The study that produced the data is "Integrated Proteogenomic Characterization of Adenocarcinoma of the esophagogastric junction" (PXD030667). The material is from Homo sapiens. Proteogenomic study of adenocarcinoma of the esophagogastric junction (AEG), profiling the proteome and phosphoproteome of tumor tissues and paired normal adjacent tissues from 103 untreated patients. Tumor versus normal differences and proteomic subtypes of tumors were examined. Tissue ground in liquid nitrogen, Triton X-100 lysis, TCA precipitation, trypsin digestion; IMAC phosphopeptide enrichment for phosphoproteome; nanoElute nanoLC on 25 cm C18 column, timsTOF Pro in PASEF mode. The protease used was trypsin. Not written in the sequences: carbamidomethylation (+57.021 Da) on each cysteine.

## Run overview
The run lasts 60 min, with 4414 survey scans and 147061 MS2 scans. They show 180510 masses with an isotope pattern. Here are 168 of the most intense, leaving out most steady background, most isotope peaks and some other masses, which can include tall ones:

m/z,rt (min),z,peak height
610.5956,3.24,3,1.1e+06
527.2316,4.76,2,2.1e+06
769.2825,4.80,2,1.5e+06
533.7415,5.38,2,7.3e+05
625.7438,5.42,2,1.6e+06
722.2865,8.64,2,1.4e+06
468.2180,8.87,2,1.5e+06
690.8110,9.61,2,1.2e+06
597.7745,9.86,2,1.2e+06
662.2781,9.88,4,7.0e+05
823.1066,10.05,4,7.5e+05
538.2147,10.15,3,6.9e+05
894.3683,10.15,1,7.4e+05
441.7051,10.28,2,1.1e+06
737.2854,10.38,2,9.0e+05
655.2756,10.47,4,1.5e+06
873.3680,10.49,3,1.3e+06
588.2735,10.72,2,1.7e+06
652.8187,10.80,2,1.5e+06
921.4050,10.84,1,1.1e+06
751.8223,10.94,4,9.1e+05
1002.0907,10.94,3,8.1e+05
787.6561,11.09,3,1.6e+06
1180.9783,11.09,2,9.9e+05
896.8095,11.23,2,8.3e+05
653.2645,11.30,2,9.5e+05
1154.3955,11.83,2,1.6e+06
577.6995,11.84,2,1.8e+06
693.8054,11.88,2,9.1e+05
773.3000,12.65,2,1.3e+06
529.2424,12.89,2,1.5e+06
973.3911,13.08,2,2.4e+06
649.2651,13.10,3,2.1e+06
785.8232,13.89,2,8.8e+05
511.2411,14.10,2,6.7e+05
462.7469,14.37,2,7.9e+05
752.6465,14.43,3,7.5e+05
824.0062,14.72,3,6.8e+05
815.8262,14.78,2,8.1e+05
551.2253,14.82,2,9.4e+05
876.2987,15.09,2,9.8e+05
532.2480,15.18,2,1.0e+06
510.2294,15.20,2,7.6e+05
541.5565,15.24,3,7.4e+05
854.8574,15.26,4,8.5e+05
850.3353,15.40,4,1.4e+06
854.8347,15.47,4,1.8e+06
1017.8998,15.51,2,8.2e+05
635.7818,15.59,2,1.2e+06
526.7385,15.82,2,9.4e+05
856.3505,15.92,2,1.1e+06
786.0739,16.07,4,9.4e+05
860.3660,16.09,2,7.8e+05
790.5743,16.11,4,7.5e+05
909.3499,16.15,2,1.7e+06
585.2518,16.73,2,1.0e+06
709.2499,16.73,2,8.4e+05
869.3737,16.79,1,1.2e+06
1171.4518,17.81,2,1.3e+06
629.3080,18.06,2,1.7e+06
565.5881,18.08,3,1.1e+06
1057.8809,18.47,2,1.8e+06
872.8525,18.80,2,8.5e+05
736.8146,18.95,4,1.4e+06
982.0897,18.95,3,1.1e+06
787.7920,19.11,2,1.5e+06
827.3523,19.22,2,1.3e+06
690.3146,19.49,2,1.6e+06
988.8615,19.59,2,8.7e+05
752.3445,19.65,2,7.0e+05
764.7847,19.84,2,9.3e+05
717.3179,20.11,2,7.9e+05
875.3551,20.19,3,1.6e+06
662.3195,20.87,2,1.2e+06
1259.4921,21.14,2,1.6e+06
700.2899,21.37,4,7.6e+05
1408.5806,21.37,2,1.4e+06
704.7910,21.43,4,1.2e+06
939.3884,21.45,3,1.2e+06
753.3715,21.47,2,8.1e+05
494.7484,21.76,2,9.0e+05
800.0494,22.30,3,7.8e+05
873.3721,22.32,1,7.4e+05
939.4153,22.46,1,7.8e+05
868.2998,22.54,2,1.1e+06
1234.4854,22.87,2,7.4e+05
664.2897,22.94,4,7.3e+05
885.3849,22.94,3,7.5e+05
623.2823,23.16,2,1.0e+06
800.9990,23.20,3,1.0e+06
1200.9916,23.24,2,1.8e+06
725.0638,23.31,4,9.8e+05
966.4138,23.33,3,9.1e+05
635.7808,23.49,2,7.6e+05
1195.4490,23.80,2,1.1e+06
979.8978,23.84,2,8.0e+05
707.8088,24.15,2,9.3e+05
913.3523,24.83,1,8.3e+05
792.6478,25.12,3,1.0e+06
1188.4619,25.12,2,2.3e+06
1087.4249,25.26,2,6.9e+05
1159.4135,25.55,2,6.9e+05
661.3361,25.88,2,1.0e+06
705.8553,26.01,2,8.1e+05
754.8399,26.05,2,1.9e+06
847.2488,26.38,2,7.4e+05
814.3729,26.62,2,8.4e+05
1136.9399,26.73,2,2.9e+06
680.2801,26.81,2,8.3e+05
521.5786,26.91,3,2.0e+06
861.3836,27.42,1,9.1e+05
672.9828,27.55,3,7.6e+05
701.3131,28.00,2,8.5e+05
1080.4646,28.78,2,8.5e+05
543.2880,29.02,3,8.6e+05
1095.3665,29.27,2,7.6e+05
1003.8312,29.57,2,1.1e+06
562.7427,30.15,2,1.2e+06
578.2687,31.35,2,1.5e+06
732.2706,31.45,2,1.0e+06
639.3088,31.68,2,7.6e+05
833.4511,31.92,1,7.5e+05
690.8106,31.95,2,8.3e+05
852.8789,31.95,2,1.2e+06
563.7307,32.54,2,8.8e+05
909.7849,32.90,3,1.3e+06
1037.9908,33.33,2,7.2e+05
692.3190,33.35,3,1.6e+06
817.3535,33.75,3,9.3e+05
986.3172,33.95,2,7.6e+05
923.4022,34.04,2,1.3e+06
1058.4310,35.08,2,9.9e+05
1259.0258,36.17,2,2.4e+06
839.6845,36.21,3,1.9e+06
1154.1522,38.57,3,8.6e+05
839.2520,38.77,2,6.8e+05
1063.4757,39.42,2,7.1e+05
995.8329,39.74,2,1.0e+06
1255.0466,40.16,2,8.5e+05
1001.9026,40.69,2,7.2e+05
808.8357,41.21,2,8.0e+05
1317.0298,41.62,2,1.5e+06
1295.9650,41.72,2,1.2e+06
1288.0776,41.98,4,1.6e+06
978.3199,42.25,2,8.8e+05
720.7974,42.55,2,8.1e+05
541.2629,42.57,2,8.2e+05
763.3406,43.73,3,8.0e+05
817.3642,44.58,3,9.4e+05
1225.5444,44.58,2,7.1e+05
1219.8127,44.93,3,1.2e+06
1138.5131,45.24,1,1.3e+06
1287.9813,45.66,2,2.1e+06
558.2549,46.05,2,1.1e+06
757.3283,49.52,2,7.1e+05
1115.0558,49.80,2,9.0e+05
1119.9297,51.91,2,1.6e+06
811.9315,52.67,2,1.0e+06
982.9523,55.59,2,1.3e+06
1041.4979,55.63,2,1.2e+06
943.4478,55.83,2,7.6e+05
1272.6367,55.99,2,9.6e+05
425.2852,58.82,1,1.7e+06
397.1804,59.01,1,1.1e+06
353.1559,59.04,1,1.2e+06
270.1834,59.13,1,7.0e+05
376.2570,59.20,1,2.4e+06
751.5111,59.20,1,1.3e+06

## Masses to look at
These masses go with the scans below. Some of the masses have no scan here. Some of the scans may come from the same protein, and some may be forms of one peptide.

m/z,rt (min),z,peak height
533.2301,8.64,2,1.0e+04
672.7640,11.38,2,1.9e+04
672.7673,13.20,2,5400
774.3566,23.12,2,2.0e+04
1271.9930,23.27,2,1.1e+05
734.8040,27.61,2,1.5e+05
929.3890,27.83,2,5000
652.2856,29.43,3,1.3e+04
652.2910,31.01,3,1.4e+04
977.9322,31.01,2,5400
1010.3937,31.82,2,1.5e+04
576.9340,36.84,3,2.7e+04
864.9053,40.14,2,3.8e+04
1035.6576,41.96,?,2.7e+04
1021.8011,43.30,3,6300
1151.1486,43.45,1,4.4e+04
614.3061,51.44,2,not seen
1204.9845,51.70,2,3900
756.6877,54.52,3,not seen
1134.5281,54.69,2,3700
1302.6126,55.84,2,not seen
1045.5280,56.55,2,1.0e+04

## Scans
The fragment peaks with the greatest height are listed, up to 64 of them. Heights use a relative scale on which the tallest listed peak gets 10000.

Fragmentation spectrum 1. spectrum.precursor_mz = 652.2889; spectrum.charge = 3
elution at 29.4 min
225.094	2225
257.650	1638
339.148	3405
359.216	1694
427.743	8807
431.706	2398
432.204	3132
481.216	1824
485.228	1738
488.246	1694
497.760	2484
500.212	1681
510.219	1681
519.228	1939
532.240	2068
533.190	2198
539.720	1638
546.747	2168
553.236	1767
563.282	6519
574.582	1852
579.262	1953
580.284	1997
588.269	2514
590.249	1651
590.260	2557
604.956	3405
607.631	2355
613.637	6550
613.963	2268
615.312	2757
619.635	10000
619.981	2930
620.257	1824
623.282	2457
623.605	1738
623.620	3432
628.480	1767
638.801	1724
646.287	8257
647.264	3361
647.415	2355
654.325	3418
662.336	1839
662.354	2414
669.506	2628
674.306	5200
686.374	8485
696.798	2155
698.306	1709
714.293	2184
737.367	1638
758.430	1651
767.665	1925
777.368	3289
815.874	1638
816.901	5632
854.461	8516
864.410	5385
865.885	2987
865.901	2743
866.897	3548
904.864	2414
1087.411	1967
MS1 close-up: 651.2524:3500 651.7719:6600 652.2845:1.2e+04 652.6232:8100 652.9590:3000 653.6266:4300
Annotated peaks: 563.282 [y6+], 662.354 [y7+ +V], 777.368 [y8+ +D], 864.410 [y9+ +S], 865.901 [y16++], 623.282 [y17+++ +H], 225.094 [b2+ +SH], 647.264 [b11++], 696.798 [b12++ +V], 816.901 [y16-H3PO4++], 619.635 [parent-H3PO4+++], 646.287 [parent-H2O+++], 623.620 [y17+++ isotope]
What it could be:
1) SHTS(+79.97)LKDELSDVSQGGSK	low
2) SHT(+79.97)SLKDELSDVSQGGSK	very low
The peaks do not settle the modification site.

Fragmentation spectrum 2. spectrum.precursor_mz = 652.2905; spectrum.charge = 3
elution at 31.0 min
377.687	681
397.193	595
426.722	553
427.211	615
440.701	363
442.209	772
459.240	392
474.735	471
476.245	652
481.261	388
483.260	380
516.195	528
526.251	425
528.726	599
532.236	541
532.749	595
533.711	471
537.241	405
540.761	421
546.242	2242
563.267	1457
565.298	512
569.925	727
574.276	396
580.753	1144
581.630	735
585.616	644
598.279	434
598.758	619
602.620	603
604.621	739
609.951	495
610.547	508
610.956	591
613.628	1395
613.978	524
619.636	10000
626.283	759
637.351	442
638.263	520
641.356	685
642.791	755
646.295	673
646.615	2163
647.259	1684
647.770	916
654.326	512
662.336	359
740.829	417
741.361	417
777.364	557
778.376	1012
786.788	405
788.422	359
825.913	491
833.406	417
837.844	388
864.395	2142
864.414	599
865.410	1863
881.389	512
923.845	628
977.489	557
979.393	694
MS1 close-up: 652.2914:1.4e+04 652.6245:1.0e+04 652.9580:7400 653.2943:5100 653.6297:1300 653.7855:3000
Annotated peaks: 476.245 [y5+], 662.336 [y7+ +VS], 777.364 [y8+ +D], 864.414 [y9+ +S], 977.489 [y10+ +L], 825.913 [y16++], 546.242 [b9++], 647.259 [b11++ +SD], 537.241 [b9-H2O++], 540.761 [b10-H3PO4++], 580.753 [b10-H2O++], 598.279 [b11-H3PO4++], 638.263 [b11-H2O++], 619.636 [parent-H3PO4+++], 646.295 [parent-H2O+++], 646.615 [parent-NH3+++]
What it could be:
1) S(+79.97)HTSLKDELSDVSQGGSK	fairly high

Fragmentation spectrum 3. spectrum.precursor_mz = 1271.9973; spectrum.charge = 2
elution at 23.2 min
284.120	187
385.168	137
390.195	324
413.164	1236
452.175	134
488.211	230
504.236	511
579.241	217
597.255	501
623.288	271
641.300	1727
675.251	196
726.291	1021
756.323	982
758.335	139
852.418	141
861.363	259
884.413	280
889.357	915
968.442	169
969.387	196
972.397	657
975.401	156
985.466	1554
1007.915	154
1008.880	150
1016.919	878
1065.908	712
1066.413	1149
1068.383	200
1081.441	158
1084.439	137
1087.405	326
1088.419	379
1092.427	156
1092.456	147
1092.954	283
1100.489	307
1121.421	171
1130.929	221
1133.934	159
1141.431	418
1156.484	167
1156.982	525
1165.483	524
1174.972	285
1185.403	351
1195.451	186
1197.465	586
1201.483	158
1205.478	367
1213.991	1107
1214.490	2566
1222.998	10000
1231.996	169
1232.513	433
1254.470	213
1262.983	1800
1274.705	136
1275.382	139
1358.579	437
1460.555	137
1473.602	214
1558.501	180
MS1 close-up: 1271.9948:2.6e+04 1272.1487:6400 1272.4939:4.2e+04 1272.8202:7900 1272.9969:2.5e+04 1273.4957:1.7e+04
Annotated peaks: nothing assigned
What it could be: unassigned

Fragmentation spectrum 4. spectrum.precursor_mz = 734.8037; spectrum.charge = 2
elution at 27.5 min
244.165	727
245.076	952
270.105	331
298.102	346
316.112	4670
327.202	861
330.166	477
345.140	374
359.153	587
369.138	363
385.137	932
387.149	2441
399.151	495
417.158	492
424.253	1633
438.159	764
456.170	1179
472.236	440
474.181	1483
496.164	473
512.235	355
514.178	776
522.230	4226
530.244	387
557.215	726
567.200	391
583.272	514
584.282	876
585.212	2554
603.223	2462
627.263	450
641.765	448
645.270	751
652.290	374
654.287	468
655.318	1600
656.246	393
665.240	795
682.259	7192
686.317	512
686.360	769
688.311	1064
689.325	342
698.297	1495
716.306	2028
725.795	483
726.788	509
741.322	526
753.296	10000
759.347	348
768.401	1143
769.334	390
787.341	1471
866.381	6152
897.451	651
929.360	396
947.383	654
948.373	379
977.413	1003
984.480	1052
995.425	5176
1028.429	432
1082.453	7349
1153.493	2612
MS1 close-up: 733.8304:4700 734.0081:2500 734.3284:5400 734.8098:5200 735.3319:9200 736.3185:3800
Annotated peaks: 244.165 [y2+ +PK], 522.230 [y4+ +PT(+79.97)], 682.259 [y5+ +C], 753.296 [y6+ +A], 866.381 [y7+ +L], 995.425 [y8+ +E], 1082.453 [y9+ +S], 1153.493 [y10+ +A], 641.765 [y11++ +E], 316.112 [b3+ +ADE], 387.149 [b4+ +A], 474.181 [b5+ +S], 603.223 [b6+ +E], 716.306 [b7+ +L], 787.341 [b8+ +A], 327.202 [y3-H3PO4+], 424.253 [y4-H3PO4+], 584.282 [y5-H3PO4+], 665.240 [y5-NH3+], 655.318 [y6-H3PO4+], 768.401 [y7-H3PO4+], 897.451 [y8-H3PO4+], 977.413 [y8-H2O+], 984.480 [y9-H3PO4+], 298.102 [b3-H2O+], 369.138 [b4-H2O+], 456.170 [b5-H2O+], 585.212 [b6-H2O+], 698.297 [b7-H2O+], 769.334 [b8-H2O+], 929.360 [b9-H2O+], 359.153 [a4+], 688.311 [a7+], 759.347 [a8+], 725.795 [parent-H2O++], 245.076 [int(DE)], 330.166 [int(SEL)], 417.158 [int(EASE)]
What it could be:
1) ADEASELACPT(+79.97)PK	high

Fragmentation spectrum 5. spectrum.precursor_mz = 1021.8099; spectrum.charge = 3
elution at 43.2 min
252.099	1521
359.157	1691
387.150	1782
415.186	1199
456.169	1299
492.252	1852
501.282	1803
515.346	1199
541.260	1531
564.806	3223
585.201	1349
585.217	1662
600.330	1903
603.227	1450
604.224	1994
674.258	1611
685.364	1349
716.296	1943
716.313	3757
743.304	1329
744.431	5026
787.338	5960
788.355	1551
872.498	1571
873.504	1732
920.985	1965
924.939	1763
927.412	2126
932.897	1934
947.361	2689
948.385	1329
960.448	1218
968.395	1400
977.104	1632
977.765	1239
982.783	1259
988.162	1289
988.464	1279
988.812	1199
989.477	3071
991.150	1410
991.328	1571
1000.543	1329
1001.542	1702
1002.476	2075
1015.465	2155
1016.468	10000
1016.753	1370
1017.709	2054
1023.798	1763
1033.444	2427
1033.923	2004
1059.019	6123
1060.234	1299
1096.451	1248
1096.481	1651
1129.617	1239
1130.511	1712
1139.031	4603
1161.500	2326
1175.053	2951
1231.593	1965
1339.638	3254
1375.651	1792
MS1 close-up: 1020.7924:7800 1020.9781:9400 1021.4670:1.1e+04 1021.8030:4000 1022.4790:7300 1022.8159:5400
Relative to scan 4, the neutral mass is about 1594.82 Da heavier. The peaks in common include scan 4's b4+, b6+, b7+ and b8+.
Annotated peaks: 744.431 [y6+], 872.498 [y7+ +Q], 1000.543 [y8+ +Q], 564.806 [y9++ +Q], 600.330 [y10++ +A], 685.364 [y12++ +GL], 1059.019 [y18++], 1139.031 [y19++ +C], 387.150 [b4+], 603.227 [b6+ +SE], 716.313 [b7+ +L], 787.338 [b8+ +A], 947.361 [b9+ +C], 932.897 [b17++], 968.395 [b18++ +A], 1096.451 [b20++ +QQ], 1130.511 [y19-NH3++], 456.169 [b5-H2O+], 585.217 [b6-H2O+], 1339.638 [b25-H3PO4++], 359.157 [a4+], 873.504 [y7+ isotope]
What it could be:
1) ADEASELACPT(+79.97)PKEDGLAQQQTQLNLR	fairly high

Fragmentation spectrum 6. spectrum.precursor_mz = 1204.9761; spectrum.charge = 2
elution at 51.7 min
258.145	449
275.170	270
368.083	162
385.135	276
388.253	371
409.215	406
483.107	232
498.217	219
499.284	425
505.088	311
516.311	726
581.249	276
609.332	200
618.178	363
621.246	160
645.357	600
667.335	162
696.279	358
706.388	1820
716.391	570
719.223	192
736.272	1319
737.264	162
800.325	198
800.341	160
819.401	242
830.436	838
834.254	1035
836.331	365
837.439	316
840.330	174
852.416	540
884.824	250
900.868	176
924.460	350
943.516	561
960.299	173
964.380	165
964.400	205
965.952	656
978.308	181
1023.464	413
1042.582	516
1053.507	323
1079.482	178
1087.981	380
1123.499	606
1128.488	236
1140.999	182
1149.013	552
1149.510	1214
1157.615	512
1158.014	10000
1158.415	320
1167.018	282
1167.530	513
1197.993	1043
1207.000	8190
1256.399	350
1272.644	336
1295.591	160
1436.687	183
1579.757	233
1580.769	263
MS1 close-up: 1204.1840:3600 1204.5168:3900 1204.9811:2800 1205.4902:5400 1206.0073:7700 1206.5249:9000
Annotated peaks: 409.215 [y3+ +SFR], 609.332 [y5+ +SL], 706.388 [y6+ +P], 837.439 [y7+ +M], 924.460 [y8+ +S], 1053.507 [y9+ +E], 1295.591 [y11+ +NQ]
What it could be:
1) LMDDNDS(+79.97)ENNQESMPSLSFR	fairly high

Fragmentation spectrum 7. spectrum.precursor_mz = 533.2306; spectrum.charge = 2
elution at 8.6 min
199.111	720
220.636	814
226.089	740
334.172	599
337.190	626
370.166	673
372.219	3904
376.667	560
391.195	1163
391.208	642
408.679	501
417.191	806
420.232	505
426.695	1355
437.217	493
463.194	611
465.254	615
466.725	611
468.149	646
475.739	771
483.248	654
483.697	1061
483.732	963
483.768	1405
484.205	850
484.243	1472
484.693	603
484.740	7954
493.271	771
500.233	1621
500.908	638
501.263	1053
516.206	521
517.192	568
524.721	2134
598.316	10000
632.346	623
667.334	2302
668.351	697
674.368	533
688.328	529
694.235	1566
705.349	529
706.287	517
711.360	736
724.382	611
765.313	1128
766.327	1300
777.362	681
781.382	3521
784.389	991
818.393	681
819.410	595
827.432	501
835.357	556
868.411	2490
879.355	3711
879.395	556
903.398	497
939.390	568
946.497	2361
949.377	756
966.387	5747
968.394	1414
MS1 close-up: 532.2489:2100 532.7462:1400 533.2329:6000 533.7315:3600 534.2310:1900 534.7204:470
Annotated peaks: 372.219 [y3+ +PQK], 501.263 [y4+ +E], 598.316 [y5+ +P], 765.313 [y6+ +S(+79.97)], 879.355 [y7+ +N], 966.387 [y8+ +S], 483.697 [y8++], 468.149 [b4+], 694.235 [b6+ +PE], 483.248 [y4-H2O+], 667.334 [y6-H3PO4+], 334.172 [y6-H3PO4++], 781.382 [y7-H3PO4+], 391.195 [y7-H3PO4++], 868.411 [y8-H3PO4+], 370.166 [b4-H3PO4+], 484.243 [parent-H3PO4++], 524.721 [parent-NH3++]
What it could be:
1) VSNS(+79.97)PEPQK	high

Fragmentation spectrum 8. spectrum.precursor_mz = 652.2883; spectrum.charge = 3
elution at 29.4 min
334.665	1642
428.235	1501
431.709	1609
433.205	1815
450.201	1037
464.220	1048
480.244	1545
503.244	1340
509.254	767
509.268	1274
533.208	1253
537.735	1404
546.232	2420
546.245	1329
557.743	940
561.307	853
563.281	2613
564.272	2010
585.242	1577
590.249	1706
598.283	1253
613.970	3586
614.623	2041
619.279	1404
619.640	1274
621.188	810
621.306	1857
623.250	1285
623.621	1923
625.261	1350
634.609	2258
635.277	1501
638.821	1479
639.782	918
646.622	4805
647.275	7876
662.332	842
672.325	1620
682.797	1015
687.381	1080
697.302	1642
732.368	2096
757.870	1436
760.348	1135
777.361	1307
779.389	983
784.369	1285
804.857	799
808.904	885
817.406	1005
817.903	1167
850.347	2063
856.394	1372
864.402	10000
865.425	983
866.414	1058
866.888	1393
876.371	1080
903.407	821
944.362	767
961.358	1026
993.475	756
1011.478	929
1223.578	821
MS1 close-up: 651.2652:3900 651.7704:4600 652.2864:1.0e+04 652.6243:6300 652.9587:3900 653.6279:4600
The same precursor as scan 2, but 2 min earlier. The peaks in common include that scan's b9++, b11++ and y9+.
Annotated peaks: 563.281 [y6+], 864.402 [y9+ +SDV], 546.245 [b9++], 647.275 [b11++ +SD], 760.348 [y8-NH3+], 480.244 [y10-H2O++], 817.406 [y16-NH3++], 537.735 [b9-NH3++], 598.283 [b11-H3PO4++], 619.640 [parent-H3PO4+++], 646.622 [parent-NH3+++], 817.903 [y16-NH3++ isotope]
What it could be:
1) S(+79.97)HTSLKDELSDVSQGGSK	low

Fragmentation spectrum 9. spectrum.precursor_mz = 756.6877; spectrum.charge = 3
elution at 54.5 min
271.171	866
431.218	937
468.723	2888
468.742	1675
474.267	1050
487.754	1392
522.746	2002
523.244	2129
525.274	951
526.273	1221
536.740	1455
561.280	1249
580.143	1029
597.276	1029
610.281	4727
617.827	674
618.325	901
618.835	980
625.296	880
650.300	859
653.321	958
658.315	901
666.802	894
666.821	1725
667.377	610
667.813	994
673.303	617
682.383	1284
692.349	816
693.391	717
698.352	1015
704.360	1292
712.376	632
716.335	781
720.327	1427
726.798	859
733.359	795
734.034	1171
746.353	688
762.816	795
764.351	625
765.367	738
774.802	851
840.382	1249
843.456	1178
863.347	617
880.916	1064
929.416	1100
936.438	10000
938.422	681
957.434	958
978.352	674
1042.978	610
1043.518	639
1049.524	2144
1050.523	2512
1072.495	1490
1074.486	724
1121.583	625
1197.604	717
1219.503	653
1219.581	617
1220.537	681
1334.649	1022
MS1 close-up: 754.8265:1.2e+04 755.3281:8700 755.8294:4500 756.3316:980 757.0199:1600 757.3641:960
Annotated peaks: 625.296 [y5+], 936.438 [y8+ +PVD], 468.723 [y8++], 1049.524 [y9+ +L], 525.274 [y9++], 957.434 [y16++], 1072.495 [b9+], 536.740 [b9++], 610.281 [b10++ +F], 666.821 [b11++ +L], 431.218 [b8-H3PO4++], 487.754 [b9-H3PO4++], 1121.583 [b10-H3PO4+], 561.280 [b10-H3PO4++], 617.827 [b11-H3PO4++], 658.315 [b11-NH3++], 618.325 [b11-H3PO4++ isotope], 1050.523 [y9+ isotope]
What it could be:
1) RPTPQDS(+79.97)PIFLPVDDTSFR	fairly high
2) RPT(+79.97)PQDSPIFLPVDDTSFR	very low
The peaks do not settle the modification site.

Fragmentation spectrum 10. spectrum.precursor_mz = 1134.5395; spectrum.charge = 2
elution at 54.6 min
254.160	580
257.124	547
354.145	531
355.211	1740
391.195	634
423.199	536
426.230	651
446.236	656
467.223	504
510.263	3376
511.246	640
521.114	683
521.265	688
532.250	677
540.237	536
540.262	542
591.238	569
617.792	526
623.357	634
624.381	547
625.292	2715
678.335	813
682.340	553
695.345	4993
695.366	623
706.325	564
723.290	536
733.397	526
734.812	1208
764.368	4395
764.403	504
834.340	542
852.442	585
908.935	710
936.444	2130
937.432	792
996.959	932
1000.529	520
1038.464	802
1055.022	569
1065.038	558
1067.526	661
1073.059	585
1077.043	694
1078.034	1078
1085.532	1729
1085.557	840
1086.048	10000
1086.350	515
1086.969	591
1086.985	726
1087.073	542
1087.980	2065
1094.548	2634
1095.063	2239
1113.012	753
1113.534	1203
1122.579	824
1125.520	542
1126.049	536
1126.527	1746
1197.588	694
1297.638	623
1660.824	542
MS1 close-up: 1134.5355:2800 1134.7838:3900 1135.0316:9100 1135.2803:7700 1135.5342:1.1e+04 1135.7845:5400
Annotated peaks: 510.263 [y4+], 625.292 [y5+ +D], 936.444 [y8+ +PVD], 254.160 [b2+ +RP], 355.211 [b3+ +T], 695.345 [b6+ +PQD], 723.290 [y6-NH3+], 695.366 [y12-NH3++], 764.368 [b7-H3PO4+], 1660.824 [b15-H3PO4+], 1038.464 [b18-H2O++], 1085.557 [parent-H3PO4++], 1125.520 [parent-H2O++]
What it could be:
1) RPTPQDS(+79.97)PIFLPVDDTSFR	fairly high

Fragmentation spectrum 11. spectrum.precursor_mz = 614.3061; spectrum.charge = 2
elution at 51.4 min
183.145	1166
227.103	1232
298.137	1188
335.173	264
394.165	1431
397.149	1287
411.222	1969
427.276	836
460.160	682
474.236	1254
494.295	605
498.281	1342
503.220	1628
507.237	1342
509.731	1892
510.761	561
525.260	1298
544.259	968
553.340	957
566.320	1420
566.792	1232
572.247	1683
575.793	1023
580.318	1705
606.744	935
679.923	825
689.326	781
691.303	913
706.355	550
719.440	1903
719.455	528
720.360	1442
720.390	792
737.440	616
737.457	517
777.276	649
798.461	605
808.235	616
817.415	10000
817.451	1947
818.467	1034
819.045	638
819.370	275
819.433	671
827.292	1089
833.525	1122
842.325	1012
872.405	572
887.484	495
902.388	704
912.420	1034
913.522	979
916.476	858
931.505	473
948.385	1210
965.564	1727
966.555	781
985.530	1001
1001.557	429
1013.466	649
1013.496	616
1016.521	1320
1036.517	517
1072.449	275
Annotated peaks: nothing assigned
What it could be: no confident match

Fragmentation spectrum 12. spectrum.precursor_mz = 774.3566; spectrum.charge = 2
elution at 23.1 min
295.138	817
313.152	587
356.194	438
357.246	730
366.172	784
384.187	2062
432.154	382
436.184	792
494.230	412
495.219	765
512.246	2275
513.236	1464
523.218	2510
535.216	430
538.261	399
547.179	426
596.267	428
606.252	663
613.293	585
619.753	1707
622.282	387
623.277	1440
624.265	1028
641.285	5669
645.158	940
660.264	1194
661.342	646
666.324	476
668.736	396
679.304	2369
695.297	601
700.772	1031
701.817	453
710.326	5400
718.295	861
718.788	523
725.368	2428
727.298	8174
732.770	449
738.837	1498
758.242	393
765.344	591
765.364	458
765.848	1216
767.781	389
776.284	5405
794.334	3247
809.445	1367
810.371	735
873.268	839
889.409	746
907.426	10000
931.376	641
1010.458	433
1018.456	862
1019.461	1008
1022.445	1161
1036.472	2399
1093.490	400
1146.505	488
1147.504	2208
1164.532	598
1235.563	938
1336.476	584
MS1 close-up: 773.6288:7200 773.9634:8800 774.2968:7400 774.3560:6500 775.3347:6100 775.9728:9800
Annotated peaks: 357.246 [y3+ +PLK], 538.261 [y4+ +T(+79.97)], 666.324 [y5+ +Q], 810.371 [y7+ +GS], 907.426 [y8+ +P], 1036.472 [y9+ +E], 1164.532 [y10+ +Q], 1235.563 [y11+ +A], 710.326 [y13++ +PS], 738.837 [y14++ +G], 313.152 [b4+], 384.187 [b5+ +A], 512.246 [b6+ +Q], 641.285 [b7+ +E], 1010.458 [b11+], 809.445 [y8-H3PO4+], 889.409 [y8-H2O+], 1018.456 [y9-H2O+], 1019.461 [y9-NH3+], 1146.505 [y10-H2O+], 1147.504 [y10-NH3+], 661.342 [y13-H3PO4++], 701.817 [y13-NH3++], 295.138 [b4-H2O+], 366.172 [b5-H2O+], 494.230 [b6-H2O+], 495.219 [b6-NH3+], 623.277 [b7-H2O+], 624.265 [b7-NH3+], 1093.490 [b12-H3PO4+], 356.194 [a5+], 613.293 [a7+], 725.368 [parent-H3PO4++], 765.344 [parent-H2O++], 765.848 [parent-NH3++]
What it could be:
1) AGPSAQEPGSQT(+79.97)PLK	high

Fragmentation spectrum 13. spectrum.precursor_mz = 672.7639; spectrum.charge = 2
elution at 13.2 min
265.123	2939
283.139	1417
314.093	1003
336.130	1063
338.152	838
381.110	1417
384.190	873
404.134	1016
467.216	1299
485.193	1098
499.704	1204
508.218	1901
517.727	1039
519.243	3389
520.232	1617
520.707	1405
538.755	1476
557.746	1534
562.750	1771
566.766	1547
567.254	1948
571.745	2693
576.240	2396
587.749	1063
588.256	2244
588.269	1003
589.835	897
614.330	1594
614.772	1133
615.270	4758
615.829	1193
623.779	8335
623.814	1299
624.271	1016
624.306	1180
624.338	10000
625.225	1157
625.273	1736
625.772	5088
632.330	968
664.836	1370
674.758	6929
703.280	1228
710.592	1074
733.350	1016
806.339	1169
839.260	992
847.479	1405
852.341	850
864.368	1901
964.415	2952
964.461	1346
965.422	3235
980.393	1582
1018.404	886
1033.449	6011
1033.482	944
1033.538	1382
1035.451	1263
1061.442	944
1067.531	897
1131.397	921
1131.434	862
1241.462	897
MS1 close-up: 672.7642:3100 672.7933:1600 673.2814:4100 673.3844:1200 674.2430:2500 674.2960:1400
Annotated peaks: 519.243 [y4+], 806.339 [y7+ +SAE], 964.415 [y9+ +TG], 1131.434 [y10+ +S(+79.97)], 381.110 [b3+ +NVS(+79.97)], 1033.449 [y10-H3PO4+], 566.766 [y11-H3PO4++], 283.139 [b3-H3PO4+], 384.190 [b4-H3PO4+], 623.779 [parent-H3PO4++], 965.422 [y9+ isotope]
What it could be:
1) NVS(+79.97)TGSAENEEK	high

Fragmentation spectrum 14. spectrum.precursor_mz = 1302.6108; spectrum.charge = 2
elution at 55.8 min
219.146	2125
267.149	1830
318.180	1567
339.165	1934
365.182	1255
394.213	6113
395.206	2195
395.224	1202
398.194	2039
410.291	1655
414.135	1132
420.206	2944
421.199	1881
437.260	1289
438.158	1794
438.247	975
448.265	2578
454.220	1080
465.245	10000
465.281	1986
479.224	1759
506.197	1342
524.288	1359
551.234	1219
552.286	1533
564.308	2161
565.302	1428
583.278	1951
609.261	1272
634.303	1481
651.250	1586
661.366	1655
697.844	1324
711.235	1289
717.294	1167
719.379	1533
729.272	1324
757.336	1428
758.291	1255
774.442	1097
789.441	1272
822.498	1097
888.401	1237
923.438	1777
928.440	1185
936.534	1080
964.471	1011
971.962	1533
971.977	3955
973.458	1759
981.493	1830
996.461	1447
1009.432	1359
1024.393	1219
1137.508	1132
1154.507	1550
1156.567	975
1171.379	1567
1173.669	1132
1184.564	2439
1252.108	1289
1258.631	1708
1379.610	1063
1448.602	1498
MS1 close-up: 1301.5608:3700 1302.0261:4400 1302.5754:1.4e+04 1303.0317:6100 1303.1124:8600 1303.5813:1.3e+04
Annotated peaks: 420.206 [y4+], 1154.507 [y12+], 1379.610 [y14+ +PQ], 394.213 [b3+ +FFV], 465.245 [b4+ +A], 564.308 [b5+ +V], 661.366 [b6+ +P], 923.438 [y19-H3PO4++], 971.962 [y20-H3PO4++], 267.149 [a2+], 318.180 [int(FVA)], 506.197 [int(IS(+79.97)PQ)]
What it could be:
1) FFVAVPGQVIS(+79.97)PQSSSSGTDLTGDK	fairly high

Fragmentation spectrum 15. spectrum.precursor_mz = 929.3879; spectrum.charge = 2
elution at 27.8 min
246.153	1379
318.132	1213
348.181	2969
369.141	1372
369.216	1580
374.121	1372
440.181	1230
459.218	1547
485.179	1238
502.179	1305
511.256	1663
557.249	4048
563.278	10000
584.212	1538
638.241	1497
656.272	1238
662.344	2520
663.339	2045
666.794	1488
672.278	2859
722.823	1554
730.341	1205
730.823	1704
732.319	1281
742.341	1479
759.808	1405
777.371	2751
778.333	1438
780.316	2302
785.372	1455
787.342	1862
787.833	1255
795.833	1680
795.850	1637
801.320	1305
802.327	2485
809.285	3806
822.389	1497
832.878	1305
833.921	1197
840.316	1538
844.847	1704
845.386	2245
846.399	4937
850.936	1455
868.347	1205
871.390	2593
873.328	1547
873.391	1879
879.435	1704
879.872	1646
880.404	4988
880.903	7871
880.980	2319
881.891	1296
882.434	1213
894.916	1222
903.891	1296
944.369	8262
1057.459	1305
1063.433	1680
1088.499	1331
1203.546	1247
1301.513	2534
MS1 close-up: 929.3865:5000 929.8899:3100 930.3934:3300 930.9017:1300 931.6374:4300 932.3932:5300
Annotated peaks: 348.181 [y4+], 563.278 [y6+ +SQ], 662.344 [y7+ +V], 777.371 [y8+ +D], 944.369 [y9+ +S(+79.97)], 1057.459 [y10+ +L], 1301.513 [y12+ +DE], 557.249 [b5+], 672.278 [b6+ +D], 801.320 [b7+ +E], 459.218 [y5-NH3+], 846.399 [y9-H3PO4+], 1088.499 [y11-H3PO4+], 1203.546 [y12-H3PO4+], 666.794 [y13-H3PO4++], 730.823 [y14-H3PO4++], 880.404 [parent-H3PO4++], 880.903 [parent-H3PO4++ isotope]
What it could be:
1) AVEQEDELS(+79.97)DVSQGGSK	high

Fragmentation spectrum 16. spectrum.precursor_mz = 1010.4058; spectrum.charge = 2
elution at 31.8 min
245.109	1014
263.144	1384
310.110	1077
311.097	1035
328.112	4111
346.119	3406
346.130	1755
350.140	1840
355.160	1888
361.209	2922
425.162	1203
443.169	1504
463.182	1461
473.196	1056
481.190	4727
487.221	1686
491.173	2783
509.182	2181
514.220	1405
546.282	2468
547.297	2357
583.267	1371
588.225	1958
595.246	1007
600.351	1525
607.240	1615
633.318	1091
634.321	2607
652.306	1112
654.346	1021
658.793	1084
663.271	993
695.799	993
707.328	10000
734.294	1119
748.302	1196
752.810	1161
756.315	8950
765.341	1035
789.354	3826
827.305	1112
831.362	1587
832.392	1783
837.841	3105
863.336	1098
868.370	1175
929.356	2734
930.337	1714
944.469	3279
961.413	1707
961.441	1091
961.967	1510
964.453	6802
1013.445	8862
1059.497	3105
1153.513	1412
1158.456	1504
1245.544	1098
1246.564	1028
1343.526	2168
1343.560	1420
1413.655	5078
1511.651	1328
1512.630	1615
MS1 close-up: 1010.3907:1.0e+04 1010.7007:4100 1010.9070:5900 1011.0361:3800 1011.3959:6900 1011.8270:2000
Annotated peaks: 361.209 [y3+ +VDK], 546.282 [y5+ +GQ], 633.318 [y6+ +S], 929.356 [y8+ +S(+79.97)E], 1343.526 [y12+], 1511.651 [y14+ +PA], 756.315 [y14++], 837.841 [y15++ +Y], 346.119 [b3+ +ETD], 509.182 [b4+ +Y], 734.294 [b7+ +PAG], 863.336 [b8+ +E], 245.109 [y2-NH3+], 831.362 [y8-H3PO4+], 944.469 [y9-H3PO4+], 1059.497 [y10-H3PO4+], 1245.544 [y12-H3PO4+], 663.271 [y12-H2O++], 658.793 [y13-H3PO4++], 1413.655 [y14-H3PO4+], 707.328 [y14-H3PO4++], 328.112 [b3-H2O+], 491.173 [b4-H2O+], 588.225 [b5-H2O+], 481.190 [a4+], 961.413 [parent-H3PO4++], 355.160 [int(PAGE)], 583.267 [int(PAGEDL)]
What it could be:
1) ETDYPAGEDLS(+79.97)ESGQVDK	fairly high

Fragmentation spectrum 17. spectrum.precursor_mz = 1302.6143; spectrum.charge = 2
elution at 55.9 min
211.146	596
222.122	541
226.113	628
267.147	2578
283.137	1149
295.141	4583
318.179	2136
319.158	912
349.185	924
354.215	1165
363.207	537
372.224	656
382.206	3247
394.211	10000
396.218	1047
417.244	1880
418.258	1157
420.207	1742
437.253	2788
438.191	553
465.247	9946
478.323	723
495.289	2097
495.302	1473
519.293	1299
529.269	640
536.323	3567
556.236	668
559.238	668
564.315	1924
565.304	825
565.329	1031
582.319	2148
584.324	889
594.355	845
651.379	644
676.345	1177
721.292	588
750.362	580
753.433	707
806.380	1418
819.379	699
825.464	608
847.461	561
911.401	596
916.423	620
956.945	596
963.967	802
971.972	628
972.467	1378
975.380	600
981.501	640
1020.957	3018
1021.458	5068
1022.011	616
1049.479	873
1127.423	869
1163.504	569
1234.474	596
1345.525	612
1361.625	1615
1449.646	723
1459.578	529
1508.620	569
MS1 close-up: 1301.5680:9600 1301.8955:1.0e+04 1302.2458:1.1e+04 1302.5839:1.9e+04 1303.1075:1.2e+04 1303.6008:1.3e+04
Annotated peaks: 319.158 [y3+ +GDK], 420.207 [y4+ +T], 806.380 [y8+], 1234.474 [y12+], 1459.578 [y14+ +PQ], 1020.957 [y20++], 295.141 [b2+ +FF], 394.211 [b3+ +V], 465.247 [b4+ +A], 564.315 [b5+ +V], 1049.479 [y11-H3PO4+], 1345.525 [y13-NH3+], 1361.625 [y14-H3PO4+], 721.292 [y14-H2O++], 971.972 [y20-H3PO4++], 267.147 [a2+], 437.253 [a4+], 536.323 [a5+], 283.137 [int(PGQ)], 318.179 [int(FVA)], 382.206 [int(VPGQ)], 417.244 [int(FVAV)], 495.289 [int(PGQVI)], 582.319 [int(PGQVIS)], 972.467 [y20-H3PO4++ isotope], 1021.458 [y20++ isotope]
What it could be:
1) FFVAVPGQVISPQSSSS(+79.97)GTDLTGDK	low
2) FFVAVPGQVISPQSS(+79.97)SSGTDLTGDK	very low
3) FFVAVPGQVISPQSSS(+79.97)SGTDLTGDK	very low
The peaks do not settle the modification site.

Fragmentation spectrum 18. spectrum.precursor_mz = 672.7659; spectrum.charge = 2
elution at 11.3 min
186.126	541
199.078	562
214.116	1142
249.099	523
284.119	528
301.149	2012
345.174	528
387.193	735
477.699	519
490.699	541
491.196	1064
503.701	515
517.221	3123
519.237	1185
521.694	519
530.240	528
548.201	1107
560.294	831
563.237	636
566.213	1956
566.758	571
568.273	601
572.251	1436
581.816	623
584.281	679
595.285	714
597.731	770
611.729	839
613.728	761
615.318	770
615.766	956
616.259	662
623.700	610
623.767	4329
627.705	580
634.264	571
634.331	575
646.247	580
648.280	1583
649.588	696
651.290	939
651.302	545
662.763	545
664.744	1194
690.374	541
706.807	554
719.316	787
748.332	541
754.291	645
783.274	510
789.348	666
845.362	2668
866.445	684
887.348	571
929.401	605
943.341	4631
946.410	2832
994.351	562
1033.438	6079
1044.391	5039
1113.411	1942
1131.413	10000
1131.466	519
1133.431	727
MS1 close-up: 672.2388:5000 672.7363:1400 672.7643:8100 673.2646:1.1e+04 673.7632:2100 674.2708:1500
Annotated peaks: 519.237 [y4+], 648.280 [y5+ +E], 719.316 [y6+ +A], 943.341 [y8+ +GS(+79.97)], 1044.391 [y9+ +T], 1131.413 [y10+ +S], 566.213 [y10++], 214.116 [b2+ +NV], 301.149 [b3+ +S], 845.362 [y8-H3PO4+], 946.410 [y9-H3PO4+], 1033.438 [y10-H3PO4+], 1113.411 [y10-H2O+], 517.221 [y10-H3PO4++], 566.758 [y11-H3PO4++], 284.119 [b3-NH3+], 345.174 [int(VSTG)]
What it could be:
1) NVSTGS(+79.97)AENEEK	high

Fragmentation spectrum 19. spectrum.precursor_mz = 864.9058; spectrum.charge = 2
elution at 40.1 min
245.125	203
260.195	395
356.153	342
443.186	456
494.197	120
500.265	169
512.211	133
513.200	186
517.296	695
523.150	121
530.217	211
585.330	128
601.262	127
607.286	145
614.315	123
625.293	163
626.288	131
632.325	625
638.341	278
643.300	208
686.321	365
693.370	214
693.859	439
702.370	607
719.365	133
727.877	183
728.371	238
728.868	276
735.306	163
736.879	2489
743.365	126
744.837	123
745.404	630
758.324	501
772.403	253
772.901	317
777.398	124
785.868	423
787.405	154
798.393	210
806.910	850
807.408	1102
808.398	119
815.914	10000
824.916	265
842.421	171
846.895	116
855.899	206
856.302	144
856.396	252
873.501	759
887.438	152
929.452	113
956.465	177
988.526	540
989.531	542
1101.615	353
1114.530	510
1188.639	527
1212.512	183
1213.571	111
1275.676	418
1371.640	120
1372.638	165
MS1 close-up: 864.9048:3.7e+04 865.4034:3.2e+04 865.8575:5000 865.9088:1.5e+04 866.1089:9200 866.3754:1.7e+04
Annotated peaks: 260.195 [y2+ +LK], 517.296 [y4+ +QE], 632.325 [y5+ +D], 745.404 [y6+ +L], 873.501 [y7+ +K], 988.526 [y8+ +D], 1101.615 [y9+ +L], 1188.639 [y10+ +S], 1275.676 [y11+ +S], 638.341 [y11++], 702.370 [y12++ +Q], 785.868 [y13++ +S(+79.97)], 856.302 [b8+], 1212.512 [b11+ +KLD], 735.306 [b13++ +QE], 500.265 [y4-NH3+], 614.315 [y5-H2O+], 728.371 [y6-NH3+], 693.370 [y12-H2O++], 693.859 [y12-NH3++], 736.879 [y13-H3PO4++], 772.403 [y14-H3PO4++], 356.153 [b4-H3PO4+], 443.186 [b5-H3PO4+], 523.150 [b5-H2O+], 530.217 [b6-H3PO4+], 643.300 [b7-H3PO4+], 758.324 [b8-H3PO4+], 1114.530 [b11-H3PO4+], 1371.640 [b13-H3PO4+], 686.321 [b13-H3PO4++], 815.914 [parent-H3PO4++], 855.899 [parent-H2O++], 856.396 [parent-NH3++], 772.901 [y14-H3PO4++ isotope], 989.531 [y8+ isotope], 1372.638 [b13-H3PO4+ isotope]
What it could be:
1) SAS(+79.97)QSSLDKLDQELK	high

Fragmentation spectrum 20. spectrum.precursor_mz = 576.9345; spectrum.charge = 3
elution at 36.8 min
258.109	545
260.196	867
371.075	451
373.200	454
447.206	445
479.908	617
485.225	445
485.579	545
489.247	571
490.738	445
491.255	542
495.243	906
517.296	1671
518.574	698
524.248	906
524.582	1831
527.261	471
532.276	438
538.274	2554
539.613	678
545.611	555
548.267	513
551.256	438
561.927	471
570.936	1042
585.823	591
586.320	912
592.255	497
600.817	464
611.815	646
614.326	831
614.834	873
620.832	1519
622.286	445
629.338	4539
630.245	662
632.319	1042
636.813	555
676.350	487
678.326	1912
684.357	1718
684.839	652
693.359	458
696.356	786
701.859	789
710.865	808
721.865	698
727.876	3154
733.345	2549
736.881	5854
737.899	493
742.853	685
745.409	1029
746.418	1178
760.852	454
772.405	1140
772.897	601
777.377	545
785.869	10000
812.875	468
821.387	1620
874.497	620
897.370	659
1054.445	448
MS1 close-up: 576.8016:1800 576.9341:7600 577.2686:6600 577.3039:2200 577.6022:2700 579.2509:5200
Same neutral mass as scan 19, at another charge, but 3 min earlier. A modification may sit on another residue here, which would move the fragments between the two sites. Shared peaks include that scan's y2+, y4+, y5+, y6+ and y13++.
Annotated peaks: 260.196 [y2+ +LK], 517.296 [y4+ +QE], 632.319 [y5+ +D], 745.409 [y6+ +L], 678.326 [y11++], 785.869 [y13++ +SQ], 524.248 [y13+++], 821.387 [y14++ +A], 585.823 [y10-H3PO4++], 629.338 [y11-H3PO4++], 693.359 [y12-H3PO4++], 733.345 [y12-H2O++], 736.881 [y13-H3PO4++], 772.405 [y14-H3PO4++], 812.875 [y14-NH3++], 570.936 [parent-H2O+++], 258.109 [int(QE)]
What it could be:
1) SASQSS(+79.97)LDKLDQELK	fairly high
2) SASQS(+79.97)SLDKLDQELK	very low
The peaks do not settle the modification site.

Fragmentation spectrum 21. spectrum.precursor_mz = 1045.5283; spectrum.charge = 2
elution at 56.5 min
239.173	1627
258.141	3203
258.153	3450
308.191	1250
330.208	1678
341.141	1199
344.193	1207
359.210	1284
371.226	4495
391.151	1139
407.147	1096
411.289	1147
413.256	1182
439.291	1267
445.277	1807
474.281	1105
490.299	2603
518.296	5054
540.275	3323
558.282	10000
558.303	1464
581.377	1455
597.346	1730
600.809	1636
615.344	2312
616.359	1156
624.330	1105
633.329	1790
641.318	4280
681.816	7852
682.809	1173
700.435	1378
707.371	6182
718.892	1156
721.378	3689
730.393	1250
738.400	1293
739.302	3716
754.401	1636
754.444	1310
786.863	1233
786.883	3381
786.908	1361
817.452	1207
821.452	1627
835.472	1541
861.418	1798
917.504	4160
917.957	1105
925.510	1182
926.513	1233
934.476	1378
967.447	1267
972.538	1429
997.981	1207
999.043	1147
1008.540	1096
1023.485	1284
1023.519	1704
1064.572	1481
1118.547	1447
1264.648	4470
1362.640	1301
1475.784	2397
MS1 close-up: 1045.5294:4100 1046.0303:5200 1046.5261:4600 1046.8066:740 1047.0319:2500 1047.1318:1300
Annotated peaks: 558.282 [y5+], 739.302 [y6+ +T(+79.97)], 1362.640 [y13+], 681.816 [y13++], 786.883 [y15++ +PL], 258.141 [b3+ +SLG], 371.226 [b4+ +I], 518.296 [b5+ +F], 615.344 [b6+ +P], 540.275 [y5-H2O+], 641.318 [y6-H3PO4+], 754.401 [y7-H3PO4+], 1264.648 [y13-H3PO4+], 597.346 [b6-H2O+], 490.299 [a5+]
What it could be:
1) SLGIFPLPAGDGLLT(+79.97)PDAQK	fairly high

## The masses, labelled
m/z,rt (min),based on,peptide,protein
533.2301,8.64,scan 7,VSNS(+79.97)PEPQK,SPAG9
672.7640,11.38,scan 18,NVSTGS(+79.97)AENEEK,SPAG9
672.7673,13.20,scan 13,NVS(+79.97)TGSAENEEK,SPAG9
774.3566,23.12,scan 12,AGPSAQEPGSQT(+79.97)PLK,SPAG9
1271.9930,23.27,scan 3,unknown,-
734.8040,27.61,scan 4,ADEASELACPT(+79.97)PK,FASN
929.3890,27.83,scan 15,AVEQEDELS(+79.97)DVSQGGSK,SPAG9
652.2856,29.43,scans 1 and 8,SHTS(+79.97)LKDELSDVSQGGSK (site uncertain),a variant or close relative of SPAG9
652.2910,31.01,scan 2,S(+79.97)HTSLKDELSDVSQGGSK,a variant or close relative of SPAG9
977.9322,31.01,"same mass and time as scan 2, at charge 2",S(+79.97)HTSLKDELSDVSQGGSK,a variant or close relative of SPAG9
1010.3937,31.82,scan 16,ETDYPAGEDLS(+79.97)ESGQVDK,SPAG9
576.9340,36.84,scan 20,SASQSS(+79.97)LDKLDQELK (site uncertain),SPAG9
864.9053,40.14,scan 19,SAS(+79.97)QSSLDKLDQELK,SPAG9
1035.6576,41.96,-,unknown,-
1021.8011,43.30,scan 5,ADEASELACPT(+79.97)PKEDGLAQQQTQLNLR,FASN
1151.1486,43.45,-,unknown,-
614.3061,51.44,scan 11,unknown,-
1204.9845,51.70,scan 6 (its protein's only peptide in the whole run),LMDDNDS(+79.97)ENNQESMPSLSFR,KCND3 (rests on one peptide)
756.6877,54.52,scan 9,RPTPQDS(+79.97)PIFLPVDDTSFR (site uncertain),FASN
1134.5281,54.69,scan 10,RPTPQDS(+79.97)PIFLPVDDTSFR,FASN
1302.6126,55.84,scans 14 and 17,FFVAVPGQVIS(+79.97)PQSSSSGTDLTGDK,SPAG9
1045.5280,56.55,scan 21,SLGIFPLPAGDGLLT(+79.97)PDAQK,SPAG9

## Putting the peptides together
- Scans 1, 2, 7, 12, 13, 14, 15, 16, 17, 18, 19, 20 and 21: 9 peptides of C-Jun-amino-terminal kinase-interacting protein 4 (SPAG9, O60271) or of its close relatives. Scan 8 may belong here too.
- Scans 4, 5, 9 and 10: 3 peptides of Fatty acid synthase (FASN, P49327). These scans cover residues 1405-1423 and 2194-2220 of its 2511 residues.